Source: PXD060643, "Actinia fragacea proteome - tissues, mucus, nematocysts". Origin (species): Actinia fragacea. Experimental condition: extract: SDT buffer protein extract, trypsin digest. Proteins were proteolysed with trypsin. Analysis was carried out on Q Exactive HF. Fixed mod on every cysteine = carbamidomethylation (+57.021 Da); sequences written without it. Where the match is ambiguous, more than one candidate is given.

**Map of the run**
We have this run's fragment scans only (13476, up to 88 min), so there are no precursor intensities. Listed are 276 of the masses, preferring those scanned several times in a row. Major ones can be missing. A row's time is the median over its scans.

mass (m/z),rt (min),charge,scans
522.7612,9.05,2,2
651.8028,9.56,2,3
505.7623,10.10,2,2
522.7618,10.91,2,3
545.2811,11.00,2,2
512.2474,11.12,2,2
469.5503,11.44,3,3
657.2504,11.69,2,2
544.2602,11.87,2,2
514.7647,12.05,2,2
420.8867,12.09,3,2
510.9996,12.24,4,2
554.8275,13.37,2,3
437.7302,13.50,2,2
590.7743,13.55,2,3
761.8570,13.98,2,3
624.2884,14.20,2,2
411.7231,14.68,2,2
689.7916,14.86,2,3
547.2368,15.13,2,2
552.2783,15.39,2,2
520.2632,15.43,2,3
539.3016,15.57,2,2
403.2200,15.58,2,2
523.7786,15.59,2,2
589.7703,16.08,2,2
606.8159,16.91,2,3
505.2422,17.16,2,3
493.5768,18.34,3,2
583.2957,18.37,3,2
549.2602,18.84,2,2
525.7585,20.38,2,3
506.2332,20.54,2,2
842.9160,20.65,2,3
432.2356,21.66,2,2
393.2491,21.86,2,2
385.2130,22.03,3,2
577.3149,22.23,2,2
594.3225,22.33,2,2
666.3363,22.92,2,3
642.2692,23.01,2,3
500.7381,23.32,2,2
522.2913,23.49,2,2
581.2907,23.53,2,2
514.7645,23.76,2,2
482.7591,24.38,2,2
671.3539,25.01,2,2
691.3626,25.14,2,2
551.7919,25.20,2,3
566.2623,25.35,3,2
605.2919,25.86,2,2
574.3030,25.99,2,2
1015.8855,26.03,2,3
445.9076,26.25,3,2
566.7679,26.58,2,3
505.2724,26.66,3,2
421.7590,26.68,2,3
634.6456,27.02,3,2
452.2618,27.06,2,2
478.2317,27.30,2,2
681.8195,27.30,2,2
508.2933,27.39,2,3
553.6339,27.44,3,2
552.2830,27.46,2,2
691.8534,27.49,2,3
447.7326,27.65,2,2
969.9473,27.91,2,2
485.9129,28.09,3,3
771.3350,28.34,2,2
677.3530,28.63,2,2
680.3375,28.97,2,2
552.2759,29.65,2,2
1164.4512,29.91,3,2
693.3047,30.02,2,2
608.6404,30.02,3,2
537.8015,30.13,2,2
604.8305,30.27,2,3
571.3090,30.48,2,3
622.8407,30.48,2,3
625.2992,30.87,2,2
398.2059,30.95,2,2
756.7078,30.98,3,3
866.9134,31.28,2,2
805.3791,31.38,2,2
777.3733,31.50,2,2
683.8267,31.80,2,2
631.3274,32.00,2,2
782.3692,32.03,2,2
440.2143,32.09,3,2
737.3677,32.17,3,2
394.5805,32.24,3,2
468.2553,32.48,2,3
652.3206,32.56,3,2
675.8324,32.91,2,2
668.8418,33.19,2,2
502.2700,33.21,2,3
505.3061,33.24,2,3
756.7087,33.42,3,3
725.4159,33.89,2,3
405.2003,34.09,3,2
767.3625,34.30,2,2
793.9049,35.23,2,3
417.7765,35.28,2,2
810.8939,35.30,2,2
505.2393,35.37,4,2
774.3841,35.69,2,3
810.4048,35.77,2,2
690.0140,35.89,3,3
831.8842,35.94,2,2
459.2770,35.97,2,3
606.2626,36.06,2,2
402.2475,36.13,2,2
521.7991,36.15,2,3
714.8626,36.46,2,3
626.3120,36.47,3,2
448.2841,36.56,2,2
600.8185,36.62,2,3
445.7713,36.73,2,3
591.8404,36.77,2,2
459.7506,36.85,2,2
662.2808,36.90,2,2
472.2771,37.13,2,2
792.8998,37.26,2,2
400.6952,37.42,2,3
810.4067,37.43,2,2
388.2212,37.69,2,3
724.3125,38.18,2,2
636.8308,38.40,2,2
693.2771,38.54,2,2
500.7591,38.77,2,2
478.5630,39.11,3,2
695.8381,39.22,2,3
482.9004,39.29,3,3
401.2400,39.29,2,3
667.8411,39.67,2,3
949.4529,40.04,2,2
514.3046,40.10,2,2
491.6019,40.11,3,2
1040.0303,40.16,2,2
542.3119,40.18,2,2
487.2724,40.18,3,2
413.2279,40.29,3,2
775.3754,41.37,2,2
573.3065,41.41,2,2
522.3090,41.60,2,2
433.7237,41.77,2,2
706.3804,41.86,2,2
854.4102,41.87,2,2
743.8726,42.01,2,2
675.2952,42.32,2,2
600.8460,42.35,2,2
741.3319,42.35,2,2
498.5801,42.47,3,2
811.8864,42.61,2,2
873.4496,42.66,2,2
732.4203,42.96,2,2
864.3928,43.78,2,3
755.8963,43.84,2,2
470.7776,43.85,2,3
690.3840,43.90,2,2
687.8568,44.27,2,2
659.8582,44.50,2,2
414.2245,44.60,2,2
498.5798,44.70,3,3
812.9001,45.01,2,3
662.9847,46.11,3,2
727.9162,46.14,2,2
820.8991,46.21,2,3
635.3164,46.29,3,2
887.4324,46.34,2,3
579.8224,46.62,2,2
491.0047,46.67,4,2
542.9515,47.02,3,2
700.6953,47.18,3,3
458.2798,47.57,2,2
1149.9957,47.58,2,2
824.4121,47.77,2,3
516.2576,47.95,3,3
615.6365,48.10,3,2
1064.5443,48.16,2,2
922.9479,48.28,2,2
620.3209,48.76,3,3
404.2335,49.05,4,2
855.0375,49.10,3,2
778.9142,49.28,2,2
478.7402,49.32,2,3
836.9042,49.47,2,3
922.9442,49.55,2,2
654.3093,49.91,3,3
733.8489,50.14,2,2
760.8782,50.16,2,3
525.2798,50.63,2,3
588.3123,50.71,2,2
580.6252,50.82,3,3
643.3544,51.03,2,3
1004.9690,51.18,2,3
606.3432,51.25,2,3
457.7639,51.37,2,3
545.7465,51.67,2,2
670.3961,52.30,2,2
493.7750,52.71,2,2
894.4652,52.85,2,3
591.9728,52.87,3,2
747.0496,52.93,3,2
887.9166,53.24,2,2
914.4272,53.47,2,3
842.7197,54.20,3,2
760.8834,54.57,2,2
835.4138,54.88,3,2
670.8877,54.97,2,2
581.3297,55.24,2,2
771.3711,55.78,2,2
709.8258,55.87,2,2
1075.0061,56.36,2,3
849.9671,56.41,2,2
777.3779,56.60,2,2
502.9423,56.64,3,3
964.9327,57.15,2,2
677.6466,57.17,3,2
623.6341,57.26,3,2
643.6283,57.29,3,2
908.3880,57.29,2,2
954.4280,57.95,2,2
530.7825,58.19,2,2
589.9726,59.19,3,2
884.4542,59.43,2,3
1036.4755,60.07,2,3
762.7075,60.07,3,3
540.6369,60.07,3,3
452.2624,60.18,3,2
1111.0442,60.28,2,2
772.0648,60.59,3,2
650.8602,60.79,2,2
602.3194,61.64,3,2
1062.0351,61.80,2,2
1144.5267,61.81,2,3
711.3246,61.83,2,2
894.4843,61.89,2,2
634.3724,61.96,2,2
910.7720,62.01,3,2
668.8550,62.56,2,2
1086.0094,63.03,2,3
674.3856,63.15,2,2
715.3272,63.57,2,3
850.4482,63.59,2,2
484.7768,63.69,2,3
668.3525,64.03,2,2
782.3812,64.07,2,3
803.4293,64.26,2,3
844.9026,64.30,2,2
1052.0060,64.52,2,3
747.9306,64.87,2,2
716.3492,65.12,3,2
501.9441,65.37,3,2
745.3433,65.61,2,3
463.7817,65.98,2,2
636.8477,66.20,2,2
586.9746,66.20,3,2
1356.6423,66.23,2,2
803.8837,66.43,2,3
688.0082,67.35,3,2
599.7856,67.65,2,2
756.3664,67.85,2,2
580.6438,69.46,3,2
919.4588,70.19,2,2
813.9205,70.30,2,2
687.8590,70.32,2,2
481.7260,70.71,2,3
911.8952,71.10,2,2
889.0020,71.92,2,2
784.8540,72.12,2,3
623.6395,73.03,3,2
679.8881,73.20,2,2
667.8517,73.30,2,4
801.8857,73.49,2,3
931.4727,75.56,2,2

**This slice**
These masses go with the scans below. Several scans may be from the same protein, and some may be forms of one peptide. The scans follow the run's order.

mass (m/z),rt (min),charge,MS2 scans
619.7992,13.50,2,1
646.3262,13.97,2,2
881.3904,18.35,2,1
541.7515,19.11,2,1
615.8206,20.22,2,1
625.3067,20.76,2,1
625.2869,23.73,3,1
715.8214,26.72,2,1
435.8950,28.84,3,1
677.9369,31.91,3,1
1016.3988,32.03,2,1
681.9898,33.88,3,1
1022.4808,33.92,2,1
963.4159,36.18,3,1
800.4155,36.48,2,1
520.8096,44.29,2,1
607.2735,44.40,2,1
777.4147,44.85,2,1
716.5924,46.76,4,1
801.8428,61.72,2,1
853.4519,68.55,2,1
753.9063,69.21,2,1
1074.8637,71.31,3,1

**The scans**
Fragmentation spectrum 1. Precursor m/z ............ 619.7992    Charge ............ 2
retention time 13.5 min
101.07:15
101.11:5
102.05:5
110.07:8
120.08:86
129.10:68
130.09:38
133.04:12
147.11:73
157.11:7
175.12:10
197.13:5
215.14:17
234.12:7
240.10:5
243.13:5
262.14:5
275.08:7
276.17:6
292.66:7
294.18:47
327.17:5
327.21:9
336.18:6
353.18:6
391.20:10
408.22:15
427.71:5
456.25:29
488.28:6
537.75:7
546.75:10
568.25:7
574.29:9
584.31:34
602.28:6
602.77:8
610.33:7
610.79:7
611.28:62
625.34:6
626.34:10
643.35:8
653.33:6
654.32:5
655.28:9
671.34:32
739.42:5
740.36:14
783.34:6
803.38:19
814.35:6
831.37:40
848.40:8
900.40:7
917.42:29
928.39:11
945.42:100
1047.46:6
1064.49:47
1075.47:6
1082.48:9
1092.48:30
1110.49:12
Labelled peaks:
ion	m/z
y(1)	147.11
y(2)	294.18
y(3)	408.22
y(4)	568.25
y(5)	655.28
y(6)	783.34
y(9)	1082.48
b(3)	327.21
b(4)	456.25
b(5)	584.31
b(5) 2+	292.66
b(6)	671.34
b(6) 2+	336.18
b(7)	831.37
b(8)	945.42
b(9)	1092.48
b(9) 2+	546.75
y(1)-H2O	129.10
y(1)-NH3	130.09
y(2)-H2O	276.17
y(3)-NH3	391.20
b(6)-H2O	653.33
b(6)-NH3	654.32
b(6)-H2O 2+	327.17
b(7)-NH3	814.35
b(8)-NH3	928.39
a(6)	643.35
a(7)	803.38
a(8)	917.42
a(9)	1064.49
p-H2O 2+	610.79
p-NH3 2+	611.28
int(LE-CO)	215.14
int(LE)	243.13
int(CN)	275.08
Imm-Q	101.07
Imm-K	101.11
Imm-E	102.05
Imm-F	120.08
Imm-C(cam)	133.04
Best match: RGLEQSCNFK
Confidence: 0.99
From: Uncharacterized protein LOC116296195 (LOC116296195, A0A6P8I5M2, Actinia tenebrosa)

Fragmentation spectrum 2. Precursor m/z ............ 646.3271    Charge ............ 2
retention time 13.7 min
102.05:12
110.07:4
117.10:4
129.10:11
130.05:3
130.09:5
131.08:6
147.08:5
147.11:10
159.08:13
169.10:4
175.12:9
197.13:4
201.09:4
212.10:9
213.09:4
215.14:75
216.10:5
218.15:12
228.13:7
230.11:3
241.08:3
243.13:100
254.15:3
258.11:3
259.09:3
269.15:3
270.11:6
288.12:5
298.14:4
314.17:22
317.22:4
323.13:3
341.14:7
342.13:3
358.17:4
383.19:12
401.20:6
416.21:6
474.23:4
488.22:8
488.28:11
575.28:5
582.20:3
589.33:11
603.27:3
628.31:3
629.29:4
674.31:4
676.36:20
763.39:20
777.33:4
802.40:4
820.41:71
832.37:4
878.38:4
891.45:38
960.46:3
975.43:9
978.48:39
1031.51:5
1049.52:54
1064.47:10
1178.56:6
Labelled peaks:
ion	m/z
y(1)	147.11
y(2)	218.15
y(3)	317.22
y(5)	488.28
y(6)	589.33
y(7)	676.36
y(8)	763.39
y(9)	820.41
y(10)	891.45
y(11)	978.48
y(12)	1049.52
y(13)	1178.56
b(2)	243.13
b(3)	314.17
b(4)	401.20
b(11)	975.43
y(1)-H2O	129.10
y(1)-NH3	130.09
y(9)-H2O	802.40
y(11)-H2O	960.46
y(12)-H2O	1031.51
b(4)-H2O	383.19
a(2)	215.14
int(AS-CO)	131.08
int(AS)	159.08
int(EA)	201.09
int(ASA-H2O)	212.10
int(SAG)	216.10
int(ASA)	230.11
int(EAS-H2O)	270.11
int(EAS)	288.12
Imm-E	102.05
Best match: LEASAGSSTGNVAK
Confidence: 0.99
From: Hydroxysteroid dehydrogenase-like protein 2 (LOC116299747, A0A6P8IDJ4, Actinia tenebrosa)

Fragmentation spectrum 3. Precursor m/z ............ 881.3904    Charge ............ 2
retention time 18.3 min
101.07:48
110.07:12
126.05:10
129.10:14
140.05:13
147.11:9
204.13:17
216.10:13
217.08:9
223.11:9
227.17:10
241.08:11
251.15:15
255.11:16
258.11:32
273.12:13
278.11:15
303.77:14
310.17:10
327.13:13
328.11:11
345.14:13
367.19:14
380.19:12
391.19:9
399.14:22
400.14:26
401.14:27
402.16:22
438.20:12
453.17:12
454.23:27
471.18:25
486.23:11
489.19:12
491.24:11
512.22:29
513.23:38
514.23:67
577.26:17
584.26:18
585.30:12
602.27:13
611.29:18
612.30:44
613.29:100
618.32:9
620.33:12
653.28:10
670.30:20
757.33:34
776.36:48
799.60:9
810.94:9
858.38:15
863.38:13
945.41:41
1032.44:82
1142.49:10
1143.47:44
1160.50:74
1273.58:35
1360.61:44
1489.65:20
Labelled peaks:
ion	m/z
y(1)	147.11
y(2)	204.13
y(3)	367.19
y(4)	454.23
y(6)	670.30
y(7)	757.33
y(8)	858.38
y(9)	945.41
y(10)	1032.44
y(11)	1160.50
y(12)	1273.58
y(13)	1360.61
y(14)	1489.65
b(3)	273.12
b(4)	402.16
b(5)	489.19
b(6)	602.27
y(1)-H2O	129.10
y(11)-H2O	1142.49
y(11)-NH3	1143.47
b(3)-H2O	255.11
b(5)-H2O	471.18
b(6)-H2O	584.26
int(SQ)	216.10
int(ES)	217.08
int(QE)	258.11
int(SQE-H2O)	327.13
int(SQE)	345.14
Imm-Q	101.07
Best match: GSQESIQSSTSSESYGK
Confidence: 0.99
From: Oxysterol-binding protein (LOC116308046, A0A6P8J3T1, Actinia tenebrosa)

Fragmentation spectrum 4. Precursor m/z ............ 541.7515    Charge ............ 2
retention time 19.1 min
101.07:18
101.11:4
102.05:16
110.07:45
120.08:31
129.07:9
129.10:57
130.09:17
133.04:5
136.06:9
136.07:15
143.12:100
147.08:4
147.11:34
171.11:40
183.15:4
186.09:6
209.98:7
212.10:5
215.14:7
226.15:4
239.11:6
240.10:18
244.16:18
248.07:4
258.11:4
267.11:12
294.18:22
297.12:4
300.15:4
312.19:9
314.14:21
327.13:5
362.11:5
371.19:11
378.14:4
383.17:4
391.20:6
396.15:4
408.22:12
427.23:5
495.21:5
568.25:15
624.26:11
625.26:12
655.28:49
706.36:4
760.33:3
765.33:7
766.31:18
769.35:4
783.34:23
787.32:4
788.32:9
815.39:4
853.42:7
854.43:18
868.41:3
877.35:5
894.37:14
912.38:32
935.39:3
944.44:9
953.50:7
Compared with scan 1, the neutral mass is about 156.10 Da lighter. Shared peaks include that scan's y(1), y(2), y(3), y(4), y(5) and y(6). Moved by the same mass: that scan's b(3) to 171.11 (b(2) here), b(4) to 300.15 (b(3) here).
Labelled peaks:
ion	m/z
y(1)	147.11
y(2)	294.18
y(3)	408.22
y(4)	568.25
y(5)	655.28
y(6)	783.34
y(7)	912.38
b(2)	171.11
b(3)	300.15
y(1)-H2O	129.10
y(1)-NH3	130.09
y(3)-NH3	391.20
y(6)-H2O	765.33
y(6)-NH3	766.31
y(6)-H2O 2+	383.17
y(7)-H2O	894.37
a(2)	143.12
int(EQ-H2O)	240.10
int(SC)	248.07
int(EQ)	258.11
int(SCN)	362.11
int(LEQ)	371.19
Imm-Q	101.07
Imm-K	101.11
Imm-E	102.05
Imm-F	120.08
Imm-C(cam)	133.04
Best match: GLEQSCNFK
Confidence: 0.99
From: Uncharacterized protein LOC116296195 (LOC116296195, A0A6P8I5M2, Actinia tenebrosa)

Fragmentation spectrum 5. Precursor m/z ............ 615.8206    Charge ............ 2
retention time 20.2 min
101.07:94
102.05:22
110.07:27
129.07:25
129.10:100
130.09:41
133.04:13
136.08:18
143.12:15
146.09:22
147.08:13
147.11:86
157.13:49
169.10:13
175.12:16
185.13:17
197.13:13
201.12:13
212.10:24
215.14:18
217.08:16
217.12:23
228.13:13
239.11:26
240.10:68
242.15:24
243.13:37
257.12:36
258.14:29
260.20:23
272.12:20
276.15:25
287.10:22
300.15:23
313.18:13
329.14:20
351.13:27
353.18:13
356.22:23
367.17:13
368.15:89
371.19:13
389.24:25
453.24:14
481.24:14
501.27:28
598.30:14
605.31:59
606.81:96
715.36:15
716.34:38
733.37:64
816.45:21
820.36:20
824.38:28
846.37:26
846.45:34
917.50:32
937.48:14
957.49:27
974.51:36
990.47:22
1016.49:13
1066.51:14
Labelled peaks:
ion	m/z
y(1)	147.11
y(2)	276.15
y(3)	389.24
y(5)	605.31
y(6)	733.37
y(7)	846.45
y(8)	974.51
b(2)	257.12
y(1)-H2O	129.10
y(1)-NH3	130.09
y(2)-H2O	258.14
y(6)-H2O	715.36
y(6)-NH3	716.34
y(8)-NH3	957.49
b(2)-H2O	239.11
b(2)-NH3	240.10
b(3)-H2O	367.17
b(3)-NH3	368.15
b(4)-NH3	481.24
b(7)-H2O	824.38
b(8)-H2O	937.48
b(9)-H2O	1066.51
a(1)	101.07
p-H2O 2+	606.81
int(EL-CO)	215.14
int(SE)	217.08
int(QI)	242.15
int(EL)	243.13
Imm-E	102.05
Best match: QQQIQSELEK
Confidence: 0.99
From: Prefoldin subunit 6-like (LOC116308233, A0A6P8J478, Actinia tenebrosa)

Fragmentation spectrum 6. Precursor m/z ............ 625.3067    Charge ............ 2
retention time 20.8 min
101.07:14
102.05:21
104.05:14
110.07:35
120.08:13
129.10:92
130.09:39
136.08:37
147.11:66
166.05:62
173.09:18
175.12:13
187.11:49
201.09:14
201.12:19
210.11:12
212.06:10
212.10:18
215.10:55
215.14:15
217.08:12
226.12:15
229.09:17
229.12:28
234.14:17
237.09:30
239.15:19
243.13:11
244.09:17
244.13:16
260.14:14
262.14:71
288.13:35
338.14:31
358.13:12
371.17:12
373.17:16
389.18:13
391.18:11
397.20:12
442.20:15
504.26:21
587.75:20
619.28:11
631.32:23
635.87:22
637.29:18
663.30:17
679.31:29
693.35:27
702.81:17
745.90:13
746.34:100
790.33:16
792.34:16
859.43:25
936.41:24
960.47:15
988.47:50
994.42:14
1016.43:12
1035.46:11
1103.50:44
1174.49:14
Labelled peaks:
ion	m/z
y(1)	147.11
y(2)	262.14
y(3)	391.18
y(4)	504.26
y(5)	619.28
y(8)	994.42
b(5)	631.32
b(6)	746.34
b(7)	859.43
b(8)	988.47
b(9)	1103.50
y(1)-H2O	129.10
y(1)-NH3	130.09
y(2)-H2O	244.13
y(3)-H2O	373.17
b(2)-NH3	239.15
a(8)	960.47
Imm-E	102.05
Imm-Y	136.08
Best match: VRYPDDIEDK
Confidence: 0.99
From: Tauropine dehydrogenase-like (LOC116298753, A0A6P8I762, Actinia tenebrosa)

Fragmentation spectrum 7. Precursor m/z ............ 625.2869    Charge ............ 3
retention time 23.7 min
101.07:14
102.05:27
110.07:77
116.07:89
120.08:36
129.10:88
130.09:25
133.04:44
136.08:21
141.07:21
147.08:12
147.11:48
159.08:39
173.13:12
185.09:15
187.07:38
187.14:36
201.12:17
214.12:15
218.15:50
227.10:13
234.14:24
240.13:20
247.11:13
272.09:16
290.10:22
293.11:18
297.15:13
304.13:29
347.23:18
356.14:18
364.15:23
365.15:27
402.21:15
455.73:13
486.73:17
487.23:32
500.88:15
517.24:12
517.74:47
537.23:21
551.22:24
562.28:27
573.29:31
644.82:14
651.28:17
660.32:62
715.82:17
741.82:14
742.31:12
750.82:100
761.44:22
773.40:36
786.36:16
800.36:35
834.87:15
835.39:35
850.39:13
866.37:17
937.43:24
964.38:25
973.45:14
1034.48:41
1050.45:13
Labelled peaks:
ion	m/z
y(1)	147.11
y(2)	218.15
y(5)	573.29
y(6)	660.32
y(7)	773.40
y(8) 2+	455.73
y(12) 2+	715.82
b(2)	187.07
b(8)	964.38
b(9) 2+	551.22
b(11) 2+	651.28
y(1)-H2O	129.10
y(1)-NH3	130.09
y(2)-NH3	201.12
y(14)-H2O 2+	835.39
a(2)	159.08
p 2+	937.43
int(PEE)	356.14
Imm-E	102.05
Imm-H	110.07
Imm-F	120.08
Best match: GEEKEEFDHLSPEEAK
Confidence: 0.99
From: Reticulocalbin-3 (LOC116294961, A0A6P8HQ76, Actinia tenebrosa)

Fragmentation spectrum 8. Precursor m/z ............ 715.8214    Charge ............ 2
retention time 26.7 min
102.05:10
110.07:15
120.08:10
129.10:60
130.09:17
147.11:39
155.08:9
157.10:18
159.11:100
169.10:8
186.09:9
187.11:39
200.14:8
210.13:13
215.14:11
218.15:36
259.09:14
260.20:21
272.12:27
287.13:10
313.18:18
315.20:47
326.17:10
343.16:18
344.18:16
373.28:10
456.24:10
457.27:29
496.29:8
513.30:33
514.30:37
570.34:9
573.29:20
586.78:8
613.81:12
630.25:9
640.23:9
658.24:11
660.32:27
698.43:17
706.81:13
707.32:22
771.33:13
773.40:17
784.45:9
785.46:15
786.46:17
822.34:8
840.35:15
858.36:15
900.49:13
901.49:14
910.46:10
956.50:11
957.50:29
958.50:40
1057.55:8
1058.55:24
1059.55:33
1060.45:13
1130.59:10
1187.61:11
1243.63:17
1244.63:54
Against scan 7, the neutral mass is about 443.21 Da lighter. Recurring here: that scan's y(1), y(2), y(5), y(6) and y(7).
Labelled peaks:
ion	m/z
y(1)	147.11
y(2)	218.15
y(5)	573.29
y(6)	660.32
y(7)	773.40
y(8)	910.46
y(10) 2+	586.78
b(2)	259.09
b(5)	658.24
b(6)	771.33
b(7)	858.36
y(1)-H2O	129.10
y(1)-NH3	130.09
y(2)-H2O	200.14
b(5)-H2O	640.23
b(7)-H2O	840.35
a(1)	102.05
a(5)	630.25
p-H2O 2+	706.81
p-NH3 2+	707.32
Imm-H	110.07
Imm-F	120.08
Best match: EEFDHLSPEEAK
Confidence: 0.90
From: Reticulocalbin-3 (LOC116294961, A0A6P8HQ76, Actinia tenebrosa)

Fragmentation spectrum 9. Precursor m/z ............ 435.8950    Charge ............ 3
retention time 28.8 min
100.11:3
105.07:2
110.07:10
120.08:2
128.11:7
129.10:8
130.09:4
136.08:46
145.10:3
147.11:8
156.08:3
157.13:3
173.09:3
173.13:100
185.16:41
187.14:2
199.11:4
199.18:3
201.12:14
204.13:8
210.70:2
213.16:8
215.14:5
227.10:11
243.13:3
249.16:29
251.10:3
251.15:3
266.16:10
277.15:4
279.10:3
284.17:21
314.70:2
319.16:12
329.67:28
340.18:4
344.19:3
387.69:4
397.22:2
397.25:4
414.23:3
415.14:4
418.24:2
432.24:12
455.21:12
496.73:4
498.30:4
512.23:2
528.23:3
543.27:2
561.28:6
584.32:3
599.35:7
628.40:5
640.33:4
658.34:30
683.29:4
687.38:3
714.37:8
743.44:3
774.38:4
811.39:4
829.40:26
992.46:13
Labelled peaks:
ion	m/z
y(1)	147.11
y(2)	284.17
y(3)	397.25
y(4)	498.30
y(5)	599.35
y(6)	714.37
y(7)	829.40
y(8)	992.46
y(8) 2+	496.73
b(2)	201.12
y(1)-H2O	129.10
y(1)-NH3	130.09
y(2)-H2O	266.16
y(7)-H2O	811.39
a(2)	173.13
int(TI-CO)	187.14
int(TI)	215.14
int(LY-CO)	249.16
int(YD-CO)	251.10
int(IH)	251.15
int(LY)	277.15
int(YD)	279.10
Imm-H	110.07
Imm-Y	136.08
Best match: SILYDDTTIHK
Confidence: 0.99
From: Proteasome subunit alpha type (LOC116299572, A0A6P8I685, Actinia tenebrosa)

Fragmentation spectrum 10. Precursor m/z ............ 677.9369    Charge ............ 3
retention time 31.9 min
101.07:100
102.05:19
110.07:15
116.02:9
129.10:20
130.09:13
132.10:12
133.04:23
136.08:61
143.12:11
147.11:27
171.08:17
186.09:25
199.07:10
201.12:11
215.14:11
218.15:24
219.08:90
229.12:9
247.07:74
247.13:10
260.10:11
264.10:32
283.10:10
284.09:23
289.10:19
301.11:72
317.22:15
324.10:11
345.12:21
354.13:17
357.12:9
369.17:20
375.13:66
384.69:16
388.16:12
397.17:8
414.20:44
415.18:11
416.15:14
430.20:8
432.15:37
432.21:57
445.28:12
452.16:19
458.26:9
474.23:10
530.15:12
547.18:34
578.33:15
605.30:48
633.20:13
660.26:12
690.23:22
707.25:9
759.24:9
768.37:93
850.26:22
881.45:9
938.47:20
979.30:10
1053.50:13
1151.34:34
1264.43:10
Labelled peaks:
ion	m/z
y(1)	147.11
y(2)	218.15
y(3)	317.22
y(4)	445.28
y(5)	605.30
y(6)	768.37
y(6) 2+	384.69
y(7)	881.45
y(8)	938.47
y(9)	1053.50
b(3)	416.15
b(5)	633.20
b(6)	690.23
b(7)	850.26
b(8)	979.30
b(10)	1151.34
b(11)	1264.43
y(1)-H2O	129.10
y(1)-NH3	130.09
y(2)-NH3	201.12
a(3)	388.16
int(EDGL)	415.18
int(YCQ)	452.16
Imm-Q	101.07
Imm-E	102.05
Imm-H	110.07
Imm-C(cam)	133.04
Imm-Y	136.08
Best match: DYHGCGCEDGLYCQVAK
Confidence: 0.99
From: Uncharacterized protein LOC116296195 (LOC116296195, A0A6P8I5M2, Actinia tenebrosa)

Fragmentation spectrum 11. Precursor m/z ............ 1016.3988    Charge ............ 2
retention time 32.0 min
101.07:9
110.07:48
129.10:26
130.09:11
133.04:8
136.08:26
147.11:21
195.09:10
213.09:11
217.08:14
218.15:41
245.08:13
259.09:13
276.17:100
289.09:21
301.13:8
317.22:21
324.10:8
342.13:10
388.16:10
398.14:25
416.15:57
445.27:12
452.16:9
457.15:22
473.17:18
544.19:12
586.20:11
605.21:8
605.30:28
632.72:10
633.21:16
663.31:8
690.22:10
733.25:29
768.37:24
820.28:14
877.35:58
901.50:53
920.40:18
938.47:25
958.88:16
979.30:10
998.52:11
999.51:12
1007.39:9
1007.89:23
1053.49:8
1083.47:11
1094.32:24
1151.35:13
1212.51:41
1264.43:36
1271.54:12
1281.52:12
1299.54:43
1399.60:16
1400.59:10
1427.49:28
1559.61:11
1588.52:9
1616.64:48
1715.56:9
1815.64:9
Same neutral mass as scan 10, at another charge and at about the same time. The peaks in common include that scan's y(1), y(2), y(3), y(4), y(5), y(6), y(8) and y(9).
Labelled peaks:
ion	m/z
y(1)	147.11
y(2)	218.15
y(3)	317.22
y(4)	445.27
y(5)	605.30
y(6)	768.37
y(8)	938.47
y(9)	1053.49
y(13)	1559.61
y(14)	1616.64
y(15) 2+	877.35
y(16) 2+	958.88
b(3)	416.15
b(4)	473.17
b(5)	633.21
b(6)	690.22
b(8)	979.30
b(9)	1094.32
b(10)	1151.35
b(11)	1264.43
b(11) 2+	632.72
b(12)	1427.49
y(1)-H2O	129.10
y(1)-NH3	130.09
b(3)-H2O	398.14
a(3)	388.16
a(5)	605.21
p-H2O 2+	1007.39
p-NH3 2+	1007.89
int(HG)	195.09
int(ED-CO)	217.08
int(ED)	245.08
int(CQ)	289.09
int(YH)	301.13
int(YC)	324.10
int(YCQ)	452.16
Imm-Q	101.07
Imm-H	110.07
Imm-C(cam)	133.04
Imm-Y	136.08
Best match: DYHGCGCEDGLYCQVAK
Confidence: 0.99
From: Uncharacterized protein LOC116296195 (LOC116296195, A0A6P8I5M2, Actinia tenebrosa)

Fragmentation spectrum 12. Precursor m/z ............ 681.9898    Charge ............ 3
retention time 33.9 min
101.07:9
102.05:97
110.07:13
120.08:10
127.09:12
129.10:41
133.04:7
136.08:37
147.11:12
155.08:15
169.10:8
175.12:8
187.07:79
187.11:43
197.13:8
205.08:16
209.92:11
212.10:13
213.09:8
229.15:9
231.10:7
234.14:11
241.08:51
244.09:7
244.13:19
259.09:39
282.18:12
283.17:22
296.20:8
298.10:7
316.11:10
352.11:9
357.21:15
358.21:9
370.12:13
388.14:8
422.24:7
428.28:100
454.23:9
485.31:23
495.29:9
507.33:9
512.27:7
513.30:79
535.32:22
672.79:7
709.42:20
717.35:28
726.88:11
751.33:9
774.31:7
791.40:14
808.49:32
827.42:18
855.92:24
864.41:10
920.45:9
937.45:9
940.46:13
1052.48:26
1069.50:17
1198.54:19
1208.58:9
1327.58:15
Labelled peaks:
ion	m/z
y(2)	205.08
b(3)	357.21
b(5)	513.30
b(7)	709.42
b(8)	808.49
b(13) 2+	726.88
b(14) 2+	791.40
b(15) 2+	855.92
b(16) 2+	920.45
y(2)-H2O	187.07
y(3)-H2O	316.11
b(5)-H2O	495.29
a(5)	485.31
int(VPV)	296.20
Imm-E	102.05
Best match: KLDGVPVVKEEEEEEEEG
Confidence: 0.90
From: Dynein axonemal light chain 1 (LOC116297538, A0A6P8I1M7, Actinia tenebrosa)

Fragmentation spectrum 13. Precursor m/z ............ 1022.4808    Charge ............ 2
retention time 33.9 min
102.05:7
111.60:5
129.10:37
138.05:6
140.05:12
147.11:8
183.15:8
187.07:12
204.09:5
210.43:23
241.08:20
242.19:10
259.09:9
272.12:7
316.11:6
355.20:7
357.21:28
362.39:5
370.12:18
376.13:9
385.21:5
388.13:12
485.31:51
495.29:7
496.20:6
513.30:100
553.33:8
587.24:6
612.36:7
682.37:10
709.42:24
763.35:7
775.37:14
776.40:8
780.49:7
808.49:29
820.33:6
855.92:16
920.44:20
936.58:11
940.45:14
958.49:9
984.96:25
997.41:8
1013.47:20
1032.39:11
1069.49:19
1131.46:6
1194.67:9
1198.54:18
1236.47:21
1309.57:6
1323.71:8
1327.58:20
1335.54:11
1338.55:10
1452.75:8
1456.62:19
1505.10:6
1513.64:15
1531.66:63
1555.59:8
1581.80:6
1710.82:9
Same neutral mass as scan 12, in a different charge state and at about the same time. Recurring here: scan 12's b(3), b(5), b(7), b(8), b(15) 2+ and b(16) 2+.
Labelled peaks:
ion	m/z
y(10)	1236.47
y(11)	1335.54
y(13)	1531.66
b(2)	242.19
b(3)	357.21
b(5)	513.30
b(7)	709.42
b(8)	808.49
b(9)	936.58
b(11)	1194.67
b(12)	1323.71
b(13)	1452.75
b(14)	1581.80
b(15)	1710.82
b(15) 2+	855.92
b(16) 2+	920.44
b(17) 2+	984.96
y(2)-H2O	187.07
y(3)-H2O	316.11
y(13)-H2O	1513.64
b(5)-H2O	495.29
a(5)	485.31
a(8)	780.49
p-H2O 2+	1013.47
int(EE-H2O)	241.08
int(EE)	259.09
int(DGV)	272.12
int(EEE-H2O)	370.12
int(LDGV)	385.21
int(EEE)	388.13
int(PVVKE)	553.33
int(PVVKEE)	682.37
Imm-E	102.05
Best match: KLDGVPVVKEEEEEEEEG
Confidence: 0.99
From: Dynein axonemal light chain 1 (LOC116297538, A0A6P8I1M7, Actinia tenebrosa)

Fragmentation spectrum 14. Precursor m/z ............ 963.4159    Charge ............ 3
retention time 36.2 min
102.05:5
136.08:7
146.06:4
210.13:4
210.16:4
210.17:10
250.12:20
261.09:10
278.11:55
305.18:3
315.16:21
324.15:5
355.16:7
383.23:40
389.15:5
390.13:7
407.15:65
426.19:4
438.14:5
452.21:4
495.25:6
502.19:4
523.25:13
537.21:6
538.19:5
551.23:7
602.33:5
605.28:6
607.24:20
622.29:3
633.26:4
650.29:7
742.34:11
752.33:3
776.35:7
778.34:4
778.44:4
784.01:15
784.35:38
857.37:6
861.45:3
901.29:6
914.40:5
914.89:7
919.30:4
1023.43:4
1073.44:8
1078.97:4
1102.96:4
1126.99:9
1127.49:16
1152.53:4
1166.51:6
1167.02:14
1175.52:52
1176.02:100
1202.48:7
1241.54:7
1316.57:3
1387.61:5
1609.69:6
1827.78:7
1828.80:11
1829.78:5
Labelled peaks:
ion	m/z
y(3)	305.18
y(6)	605.28
y(7)	742.34
y(8)	857.37
y(10)	1073.44
y(11)	1202.48
y(17)	1827.78
y(17) 2+	914.40
y(21) 2+	1126.99
y(22) 2+	1175.52
b(2)	278.11
b(3)	407.15
b(4)	538.19
y(22)-H2O 2+	1166.51
b(2)-NH3	261.09
b(3)-H2O	389.15
b(3)-NH3	390.13
a(2)	250.12
int(PPE)	324.15
int(PEQ)	355.16
int(PEQA)	426.19
int(PPEQ)	452.21
int(PPEQA)	523.25
Imm-E	102.05
Imm-Y	136.08
y(17) 2+ M+1	914.89
y(21) 2+ M+1	1127.49
y(22)-H2O 2+ M+1	1167.02
y(22) 2+ M+1	1176.02
Best match: NYEMPPEQAPTNEALESEDHGNEGTK isolated at M+1
Confidence: 0.70
Other possibilities: NYEMPPEQ[Deamidated]APTNEALESEDHGNEGTK, 0.10
From: CSC1-like protein ERD4 (LOC116293718, A0A6P8HWT3, Actinia tenebrosa), if the peptide is right

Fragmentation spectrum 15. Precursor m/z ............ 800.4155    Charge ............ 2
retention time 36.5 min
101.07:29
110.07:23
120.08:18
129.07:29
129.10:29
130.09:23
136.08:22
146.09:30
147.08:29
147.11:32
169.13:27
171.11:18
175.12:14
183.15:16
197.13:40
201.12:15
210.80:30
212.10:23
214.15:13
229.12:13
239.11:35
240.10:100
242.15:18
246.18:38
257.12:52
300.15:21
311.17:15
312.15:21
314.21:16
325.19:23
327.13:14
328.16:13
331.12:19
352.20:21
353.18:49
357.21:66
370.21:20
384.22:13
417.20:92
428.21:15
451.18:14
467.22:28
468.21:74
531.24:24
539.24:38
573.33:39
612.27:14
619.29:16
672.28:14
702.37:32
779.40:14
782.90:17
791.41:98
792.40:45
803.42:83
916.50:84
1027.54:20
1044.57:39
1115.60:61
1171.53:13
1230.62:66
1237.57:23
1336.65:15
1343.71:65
Labelled peaks:
ion	m/z
y(1)	147.11
y(2)	246.18
y(5)	573.33
y(6)	702.37
y(7)	803.42
y(8)	916.50
y(9)	1044.57
y(10)	1115.60
y(11)	1230.62
y(12)	1343.71
b(2)	257.12
b(3)	370.21
y(1)-H2O	129.10
y(1)-NH3	130.09
y(9)-NH3	1027.54
b(2)-H2O	239.11
b(2)-NH3	240.10
b(3)-H2O	352.20
b(3)-NH3	353.18
b(4)-H2O	467.22
b(4)-NH3	468.21
b(5)-NH3	539.24
b(7)-H2O	779.40
b(11)-H2O	1237.57
b(12)-H2O	1336.65
a(1)	101.07
p-H2O 2+	791.41
int(LD-CO)	201.12
int(QL-CO)	214.15
int(LD)	229.12
int(QL)	242.15
int(LDA)	300.15
int(NNV)	328.16
int(QLDA)	428.21
Best match: QQLDAQLTENNVVK
Confidence: 0.90
From: Prefoldin subunit 6-like (LOC116308233, A0A6P8J478, Actinia tenebrosa)

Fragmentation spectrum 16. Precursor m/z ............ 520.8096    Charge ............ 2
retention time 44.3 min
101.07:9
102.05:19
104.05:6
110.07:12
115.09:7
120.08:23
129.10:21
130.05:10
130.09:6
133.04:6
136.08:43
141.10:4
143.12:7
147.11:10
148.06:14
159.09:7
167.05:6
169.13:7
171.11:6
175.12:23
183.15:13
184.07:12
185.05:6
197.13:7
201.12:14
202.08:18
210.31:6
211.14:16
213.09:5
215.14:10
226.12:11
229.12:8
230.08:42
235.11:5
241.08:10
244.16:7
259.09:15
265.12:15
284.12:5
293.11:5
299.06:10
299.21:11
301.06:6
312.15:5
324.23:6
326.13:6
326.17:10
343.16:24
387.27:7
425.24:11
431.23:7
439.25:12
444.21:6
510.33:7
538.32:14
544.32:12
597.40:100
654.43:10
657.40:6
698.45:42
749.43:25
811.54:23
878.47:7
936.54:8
Labelled peaks:
ion	m/z
y(1)	175.12
y(3)	387.27
y(5)	597.40
y(5) 2+	299.21
y(6)	698.45
y(7)	811.54
b(2)	230.08
b(3)	343.16
b(4)	444.21
b(3)-NH3	326.13
a(2)	202.08
int(PIL)	324.23
Best match: NDLTPILVR
Confidence: 0.98
From: Programmed cell death 6-interacting protein-like (LOC116298363, A0A6P8IB78, Actinia tenebrosa)

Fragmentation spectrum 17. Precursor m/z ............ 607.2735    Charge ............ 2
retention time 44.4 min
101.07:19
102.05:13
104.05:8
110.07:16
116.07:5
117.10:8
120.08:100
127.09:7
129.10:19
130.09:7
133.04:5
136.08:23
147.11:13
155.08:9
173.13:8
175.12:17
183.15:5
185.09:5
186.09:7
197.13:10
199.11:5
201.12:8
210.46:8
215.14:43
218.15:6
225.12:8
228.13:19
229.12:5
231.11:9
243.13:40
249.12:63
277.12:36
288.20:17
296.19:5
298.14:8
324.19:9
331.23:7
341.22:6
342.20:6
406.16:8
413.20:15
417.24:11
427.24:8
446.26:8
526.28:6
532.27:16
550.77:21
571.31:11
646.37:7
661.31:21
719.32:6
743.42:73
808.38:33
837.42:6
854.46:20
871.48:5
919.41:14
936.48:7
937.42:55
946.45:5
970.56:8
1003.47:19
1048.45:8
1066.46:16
Labelled peaks:
ion	m/z
y(1)	175.12
y(2)	288.20
y(3)	417.24
y(4)	532.27
y(5)	661.31
y(6)	808.38
y(7)	937.42
y(8)	1066.46
b(2)	277.12
b(3)	406.16
y(7)-H2O	919.41
y(8)-H2O	1048.45
a(2)	249.12
int(EL-CO)	215.14
int(EL-H2O)	225.12
int(EL)	243.13
Imm-E	102.05
Imm-F	120.08
Best match: FEEFEDELR
Confidence: 0.99
From: Vesicle transport through interaction with t-SNAREs homolog 1B-like (LOC116302722, A0A6P8IM80, Actinia tenebrosa)

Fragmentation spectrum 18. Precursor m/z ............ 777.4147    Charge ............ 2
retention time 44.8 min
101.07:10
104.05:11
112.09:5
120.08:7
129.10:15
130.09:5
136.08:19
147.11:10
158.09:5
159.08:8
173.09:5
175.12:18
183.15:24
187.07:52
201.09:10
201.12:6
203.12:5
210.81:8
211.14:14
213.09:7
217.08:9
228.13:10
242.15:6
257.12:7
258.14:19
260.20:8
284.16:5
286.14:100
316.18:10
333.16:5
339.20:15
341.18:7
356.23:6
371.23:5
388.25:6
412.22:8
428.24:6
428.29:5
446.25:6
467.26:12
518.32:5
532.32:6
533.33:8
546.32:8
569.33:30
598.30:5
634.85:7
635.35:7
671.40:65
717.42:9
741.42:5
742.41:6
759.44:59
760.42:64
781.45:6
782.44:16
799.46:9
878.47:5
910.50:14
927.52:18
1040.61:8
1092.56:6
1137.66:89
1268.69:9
Labelled peaks:
ion	m/z
y(1)	147.11
y(2)	260.20
y(3)	388.25
y(6)	671.40
y(7)	799.46
y(8)	927.52
y(9)	1040.61
y(10)	1137.66
y(10) 2+	569.33
y(11)	1268.69
y(11) 2+	634.85
b(2)	187.07
b(3)	286.14
y(1)-H2O	129.10
y(1)-NH3	130.09
y(3)-NH3	371.23
y(7)-H2O	781.45
y(7)-NH3	782.44
y(8)-NH3	910.50
a(2)	159.08
a(3)	258.14
int(PI-CO)	183.15
int(PI)	211.14
int(VQ)	228.13
int(IQ)	242.15
int(QQ)	257.12
int(PSV)	284.16
int(PIQ)	339.20
int(QPSV)	412.22
int(PIQQ)	467.26
Imm-Q	101.07
Imm-M	104.05
y(11) 2+ M+1	635.35
Best match: GEVMPIQQPSVQIK
Confidence: 0.90
From: 60S ribosomal protein L13 (LOC116297837, A0A6P8I3C7, Actinia tenebrosa)

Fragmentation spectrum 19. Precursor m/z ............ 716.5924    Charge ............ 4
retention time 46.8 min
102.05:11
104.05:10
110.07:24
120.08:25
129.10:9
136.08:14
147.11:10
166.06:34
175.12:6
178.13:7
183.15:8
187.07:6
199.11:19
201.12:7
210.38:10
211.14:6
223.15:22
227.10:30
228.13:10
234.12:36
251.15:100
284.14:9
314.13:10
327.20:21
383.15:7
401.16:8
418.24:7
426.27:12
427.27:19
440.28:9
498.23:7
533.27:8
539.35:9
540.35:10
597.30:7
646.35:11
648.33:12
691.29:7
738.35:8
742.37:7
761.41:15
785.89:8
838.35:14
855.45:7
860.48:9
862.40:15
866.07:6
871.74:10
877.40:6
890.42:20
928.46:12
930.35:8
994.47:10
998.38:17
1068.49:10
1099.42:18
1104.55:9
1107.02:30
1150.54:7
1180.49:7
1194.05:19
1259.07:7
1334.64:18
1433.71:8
Labelled peaks:
ion	m/z
y(1)	147.11
y(3)	418.24
y(4)	533.27
y(5)	646.35
y(7)	890.42
y(9)	1104.55
y(11)	1334.64
y(12)	1433.71
y(13) 2+	785.89
y(16) 2+	928.46
y(19) 2+	1107.02
y(19) 3+	738.35
y(20) 2+	1150.54
y(21) 2+	1194.05
y(23) 3+	871.74
b(2)	251.15
b(8)	877.40
b(11)	1180.49
y(1)-H2O	129.10
a(2)	223.15
int(PE-CO)	199.11
int(VT)	201.12
int(PE)	227.10
int(PES)	314.13
int(PESS)	401.16
Imm-E	102.05
Imm-M	104.05
Imm-H	110.07
Best match: LHPESSPEMGDIHVTETIEDIDRDK
Confidence: 0.99
From: Reticulocalbin-3 (LOC116294961, A0A6P8HQ76, Actinia tenebrosa)

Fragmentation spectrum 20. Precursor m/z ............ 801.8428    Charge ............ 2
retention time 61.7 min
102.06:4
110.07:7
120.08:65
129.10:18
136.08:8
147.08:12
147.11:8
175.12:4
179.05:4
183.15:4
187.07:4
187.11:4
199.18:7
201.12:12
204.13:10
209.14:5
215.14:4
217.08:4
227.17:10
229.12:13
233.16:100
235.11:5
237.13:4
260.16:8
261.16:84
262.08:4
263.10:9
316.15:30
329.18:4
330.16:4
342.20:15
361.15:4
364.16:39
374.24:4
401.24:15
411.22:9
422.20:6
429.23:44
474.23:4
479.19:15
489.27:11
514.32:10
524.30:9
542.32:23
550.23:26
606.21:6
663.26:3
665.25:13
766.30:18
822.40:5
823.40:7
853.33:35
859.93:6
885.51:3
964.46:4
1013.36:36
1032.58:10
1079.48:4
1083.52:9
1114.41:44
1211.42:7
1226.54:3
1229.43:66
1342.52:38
Labelled peaks:
ion	m/z
y(1)	147.11
y(2)	204.13
y(3)	364.16
y(4)	479.19
y(5)	550.23
y(6)	665.25
y(7)	766.30
y(8)	853.33
y(9)	1013.36
y(10)	1114.41
y(11)	1229.43
y(12)	1342.52
b(2)	261.16
b(3)	374.24
b(4)	489.27
y(1)-H2O	129.10
y(2)-NH3	187.11
y(11)-H2O	1211.42
y(11)-H2O 2+	606.21
a(2)	233.16
int(DA)	187.07
int(LL-CO)	199.18
int(LD-CO)	201.12
int(DT)	217.08
int(LL)	227.17
int(LD)	229.12
int(TC)	262.08
int(LDT)	330.16
int(LLD)	342.20
Imm-F	120.08
Best match: FLLDTCSTDADCGK
Confidence: 0.99
From: Uncharacterized protein LOC116296195 (LOC116296195, A0A6P8I5M2, Actinia tenebrosa)

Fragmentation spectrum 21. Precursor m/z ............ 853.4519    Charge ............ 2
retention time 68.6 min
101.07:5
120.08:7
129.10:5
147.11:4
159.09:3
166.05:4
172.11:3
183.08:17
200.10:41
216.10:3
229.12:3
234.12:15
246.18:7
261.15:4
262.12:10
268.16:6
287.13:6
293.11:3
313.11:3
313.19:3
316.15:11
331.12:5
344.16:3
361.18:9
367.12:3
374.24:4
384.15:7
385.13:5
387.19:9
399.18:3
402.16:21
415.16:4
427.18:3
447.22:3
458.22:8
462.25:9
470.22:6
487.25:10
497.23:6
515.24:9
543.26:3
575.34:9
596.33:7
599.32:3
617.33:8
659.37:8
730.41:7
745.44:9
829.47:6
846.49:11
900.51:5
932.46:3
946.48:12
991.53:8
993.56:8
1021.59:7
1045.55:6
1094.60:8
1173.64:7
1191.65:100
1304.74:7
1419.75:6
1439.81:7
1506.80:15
Labelled peaks:
ion	m/z
y(1)	147.11
y(2)	246.18
y(4)	462.25
y(5)	575.34
y(7)	745.44
y(8)	846.49
y(9)	993.56
y(10)	1094.60
y(11)	1191.65
y(11) 2+	596.33
y(12)	1304.74
y(13)	1419.75
y(14)	1506.80
b(2)	200.10
b(3)	287.13
b(4)	402.16
b(5)	515.24
y(1)-H2O	129.10
y(11)-H2O	1173.64
b(2)-NH3	183.08
b(4)-H2O	384.15
b(4)-NH3	385.13
b(5)-H2O	497.23
a(2)	172.11
a(5)	487.25
int(QS)	216.10
int(DL)	229.12
int(QSD-H2O)	313.11
int(SDL)	316.15
int(QSD)	331.12
int(PTFT)	447.22
int(PTFTGL)	617.33
Imm-Q	101.07
Imm-F	120.08
Best match: AQSDLPTFTGLITDVK
Confidence: 0.99
From: Neutral and basic amino acid transport protein rBAT-like (LOC116304662, A0A6P8ITS1, Actinia tenebrosa)

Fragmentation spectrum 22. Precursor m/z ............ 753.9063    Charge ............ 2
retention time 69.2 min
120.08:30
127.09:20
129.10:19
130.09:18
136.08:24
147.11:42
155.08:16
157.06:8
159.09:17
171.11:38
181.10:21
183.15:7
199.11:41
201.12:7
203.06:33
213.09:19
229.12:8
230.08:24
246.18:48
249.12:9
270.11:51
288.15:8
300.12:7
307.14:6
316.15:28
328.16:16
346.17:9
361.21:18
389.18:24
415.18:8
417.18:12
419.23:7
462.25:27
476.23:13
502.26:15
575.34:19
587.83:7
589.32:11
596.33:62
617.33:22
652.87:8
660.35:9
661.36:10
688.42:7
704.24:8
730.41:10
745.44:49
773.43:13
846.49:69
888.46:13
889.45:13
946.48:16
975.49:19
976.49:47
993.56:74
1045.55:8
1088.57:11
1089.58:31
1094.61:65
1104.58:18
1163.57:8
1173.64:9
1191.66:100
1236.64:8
Compared with scan 21, this peptide measures about 199.09 Da lighter. Recurring here: that scan's y(4), y(5), y(7), y(8), y(9), y(10), y(11) and y(11) 2+. Shifted by that mass: that scan's b(4) to 203.06 (b(2) here), b(5) to 316.15 (b(3) here).
Labelled peaks:
ion	m/z
y(1)	147.11
y(2)	246.18
y(3)	361.21
y(4)	462.25
y(5)	575.34
y(6)	688.42
y(7)	745.44
y(8)	846.49
y(9)	993.56
y(10)	1094.61
y(11)	1191.66
y(11) 2+	596.33
y(12) 2+	652.87
b(2)	203.06
b(3)	316.15
b(10)	1045.55
y(1)-H2O	129.10
y(1)-NH3	130.09
y(11)-H2O	1173.64
a(3)	288.15
int(GL)	171.11
int(PT-H2O)	181.10
int(PT)	199.11
int(DL-CO)	201.12
int(DL)	229.12
int(TF)	249.12
int(PTF-H2O)	328.16
int(PTF)	346.17
int(FTGL)	419.23
Imm-F	120.08
Best match: SDLPTFTGLITDVK
Confidence: 0.99
From: Neutral and basic amino acid transport protein rBAT-like (LOC116304662, A0A6P8ITS1, Actinia tenebrosa)

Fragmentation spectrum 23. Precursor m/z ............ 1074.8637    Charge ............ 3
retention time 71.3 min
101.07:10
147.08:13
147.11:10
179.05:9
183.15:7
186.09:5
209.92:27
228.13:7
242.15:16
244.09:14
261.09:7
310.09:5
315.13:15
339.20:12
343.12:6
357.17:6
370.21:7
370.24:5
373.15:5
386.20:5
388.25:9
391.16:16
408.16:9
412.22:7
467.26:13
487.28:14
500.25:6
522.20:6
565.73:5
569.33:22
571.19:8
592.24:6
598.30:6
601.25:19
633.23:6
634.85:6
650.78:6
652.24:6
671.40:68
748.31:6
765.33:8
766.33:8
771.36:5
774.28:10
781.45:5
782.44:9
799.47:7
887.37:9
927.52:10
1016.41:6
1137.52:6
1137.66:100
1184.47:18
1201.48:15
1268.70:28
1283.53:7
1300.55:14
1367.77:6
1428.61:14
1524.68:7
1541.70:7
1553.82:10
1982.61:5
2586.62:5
Against scan 18, this peptide measures about 1668.75 Da heavier. Recurring here: scan 18's y(3), y(6), y(7), y(8), y(10), y(10) 2+, y(11) and y(11) 2+.
Labelled peaks:
ion	m/z
y(1)	147.11
y(3)	388.25
y(6)	671.40
y(7)	799.47
y(8)	927.52
y(10)	1137.66
y(10) 2+	569.33
y(11)	1268.70
y(11) 2+	634.85
y(12)	1367.77
y(14)	1553.82
b(2)	186.09
b(8)	774.28
b(9)	887.37
b(10)	1016.41
b(12)	1201.48
b(13)	1300.55
b(14)	1428.61
b(15)	1541.70
y(3)-H2O	370.24
y(7)-H2O	781.45
y(7)-NH3	782.44
b(6)-NH3	571.19
b(12)-NH3	1184.47
b(13)-NH3	1283.53
b(15)-NH3	1524.68
a(1)	101.07
int(VQ)	228.13
int(QL)	242.15
int(EN)	244.09
int(ENA)	315.13
int(PIQ)	339.20
int(LEN)	357.17
int(QLQ)	370.21
int(QPSV)	412.22
int(PIQQ)	467.26
Best match: QGDSEAADLENAVQLQGEVMPIQQPSVQIK
Confidence: 0.90
From: 60S ribosomal protein L13 (LOC116297837, A0A6P8I3C7, Actinia tenebrosa)

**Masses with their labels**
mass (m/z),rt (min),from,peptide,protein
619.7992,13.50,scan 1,RGLEQSCNFK,Uncharacterized protein LOC116296195 (A0A6P8I5M2)
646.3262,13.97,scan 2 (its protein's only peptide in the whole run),LEASAGSSTGNVAK,Hydroxysteroid dehydrogenase-like protein 2 (A0A6P8IDJ4) (rests on one peptide)
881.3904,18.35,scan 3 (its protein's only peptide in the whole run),GSQESIQSSTSSESYGK,Oxysterol-binding protein (A0A6P8J3T1) (rests on one peptide)
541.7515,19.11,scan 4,GLEQSCNFK,Uncharacterized protein LOC116296195 (A0A6P8I5M2)
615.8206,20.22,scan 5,QQQIQSELEK,Prefoldin subunit 6-like (A0A6P8J478)
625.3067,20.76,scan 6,VRYPDDIEDK,Tauropine dehydrogenase-like (A0A6P8I762)
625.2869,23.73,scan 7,GEEKEEFDHLSPEEAK,Reticulocalbin-3 (A0A6P8HQ76)
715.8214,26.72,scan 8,EEFDHLSPEEAK,Reticulocalbin-3 (A0A6P8HQ76)
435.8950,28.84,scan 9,SILYDDTTIHK,Proteasome subunit alpha type (A0A6P8I685)
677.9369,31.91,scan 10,DYHGCGCEDGLYCQVAK,Uncharacterized protein LOC116296195 (A0A6P8I5M2)
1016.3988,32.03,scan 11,DYHGCGCEDGLYCQVAK,Uncharacterized protein LOC116296195 (A0A6P8I5M2)
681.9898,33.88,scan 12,KLDGVPVVKEEEEEEEEG,Dynein axonemal light chain 1 (A0A6P8I1M7)
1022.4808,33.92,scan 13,KLDGVPVVKEEEEEEEEG,Dynein axonemal light chain 1 (A0A6P8I1M7)
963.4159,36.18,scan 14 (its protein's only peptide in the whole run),NYEMPPEQAPTNEALESEDHGNEGTK isolated at M+1 (uncertain),"CSC1-like protein ERD4 (A0A6P8HWT3), if the peptide is right (rests on one peptide)"
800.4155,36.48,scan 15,QQLDAQLTENNVVK,Prefoldin subunit 6-like (A0A6P8J478)
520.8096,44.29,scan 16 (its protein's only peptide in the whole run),NDLTPILVR,Programmed cell death 6-interacting protein-like (A0A6P8IB78) (rests on one peptide)
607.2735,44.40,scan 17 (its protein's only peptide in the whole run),FEEFEDELR,Vesicle transport through interaction with t-SNAREs homolog 1B-like (A0A6P8IM80) (rests on one peptide)
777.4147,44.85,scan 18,GEVMPIQQPSVQIK,60S ribosomal protein L13 (A0A6P8I3C7)
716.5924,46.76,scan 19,LHPESSPEMGDIHVTETIEDIDRDK,Reticulocalbin-3 (A0A6P8HQ76)
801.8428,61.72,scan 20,FLLDTCSTDADCGK,Uncharacterized protein LOC116296195 (A0A6P8I5M2)
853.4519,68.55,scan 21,AQSDLPTFTGLITDVK,Neutral and basic amino acid transport protein rBAT-like (A0A6P8ITS1)
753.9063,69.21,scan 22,SDLPTFTGLITDVK,Neutral and basic amino acid transport protein rBAT-like (A0A6P8ITS1)
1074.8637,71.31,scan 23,QGDSEAADLENAVQLQGEVMPIQQPSVQIK,60S ribosomal protein L13 (A0A6P8I3C7)

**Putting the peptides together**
- Scans 1, 4, 10, 11 and 20: 4 peptides of Uncharacterized protein LOC116296195 (LOC116296195, A0A6P8I5M2, Actinia tenebrosa). These scans cover residues 33-46 and 61-87 of its 101 residues.
- Scans 5 and 15: 2 peptides of Prefoldin subunit 6-like (LOC116308233, A0A6P8J478, Actinia tenebrosa). These scans cover residues 9-18 and 34-47 of its 129 residues.
- Scans 7, 8 and 19: 3 peptides of Reticulocalbin-3 (LOC116294961, A0A6P8HQ76, Actinia tenebrosa). These scans cover residues 56-71 and 176-200 of its 310 residues.
- Scans 18 and 23: 2 peptides of 60S ribosomal protein L13 (LOC116297837, A0A6P8I3C7, Actinia tenebrosa). These scans cover residues 136-165 of its 211 residues.
- Scans 21 and 22: 2 peptides of Neutral and basic amino acid transport protein rBAT-like (LOC116304662, A0A6P8ITS1, Actinia tenebrosa). These scans cover residues 335-350 of its 568 residues.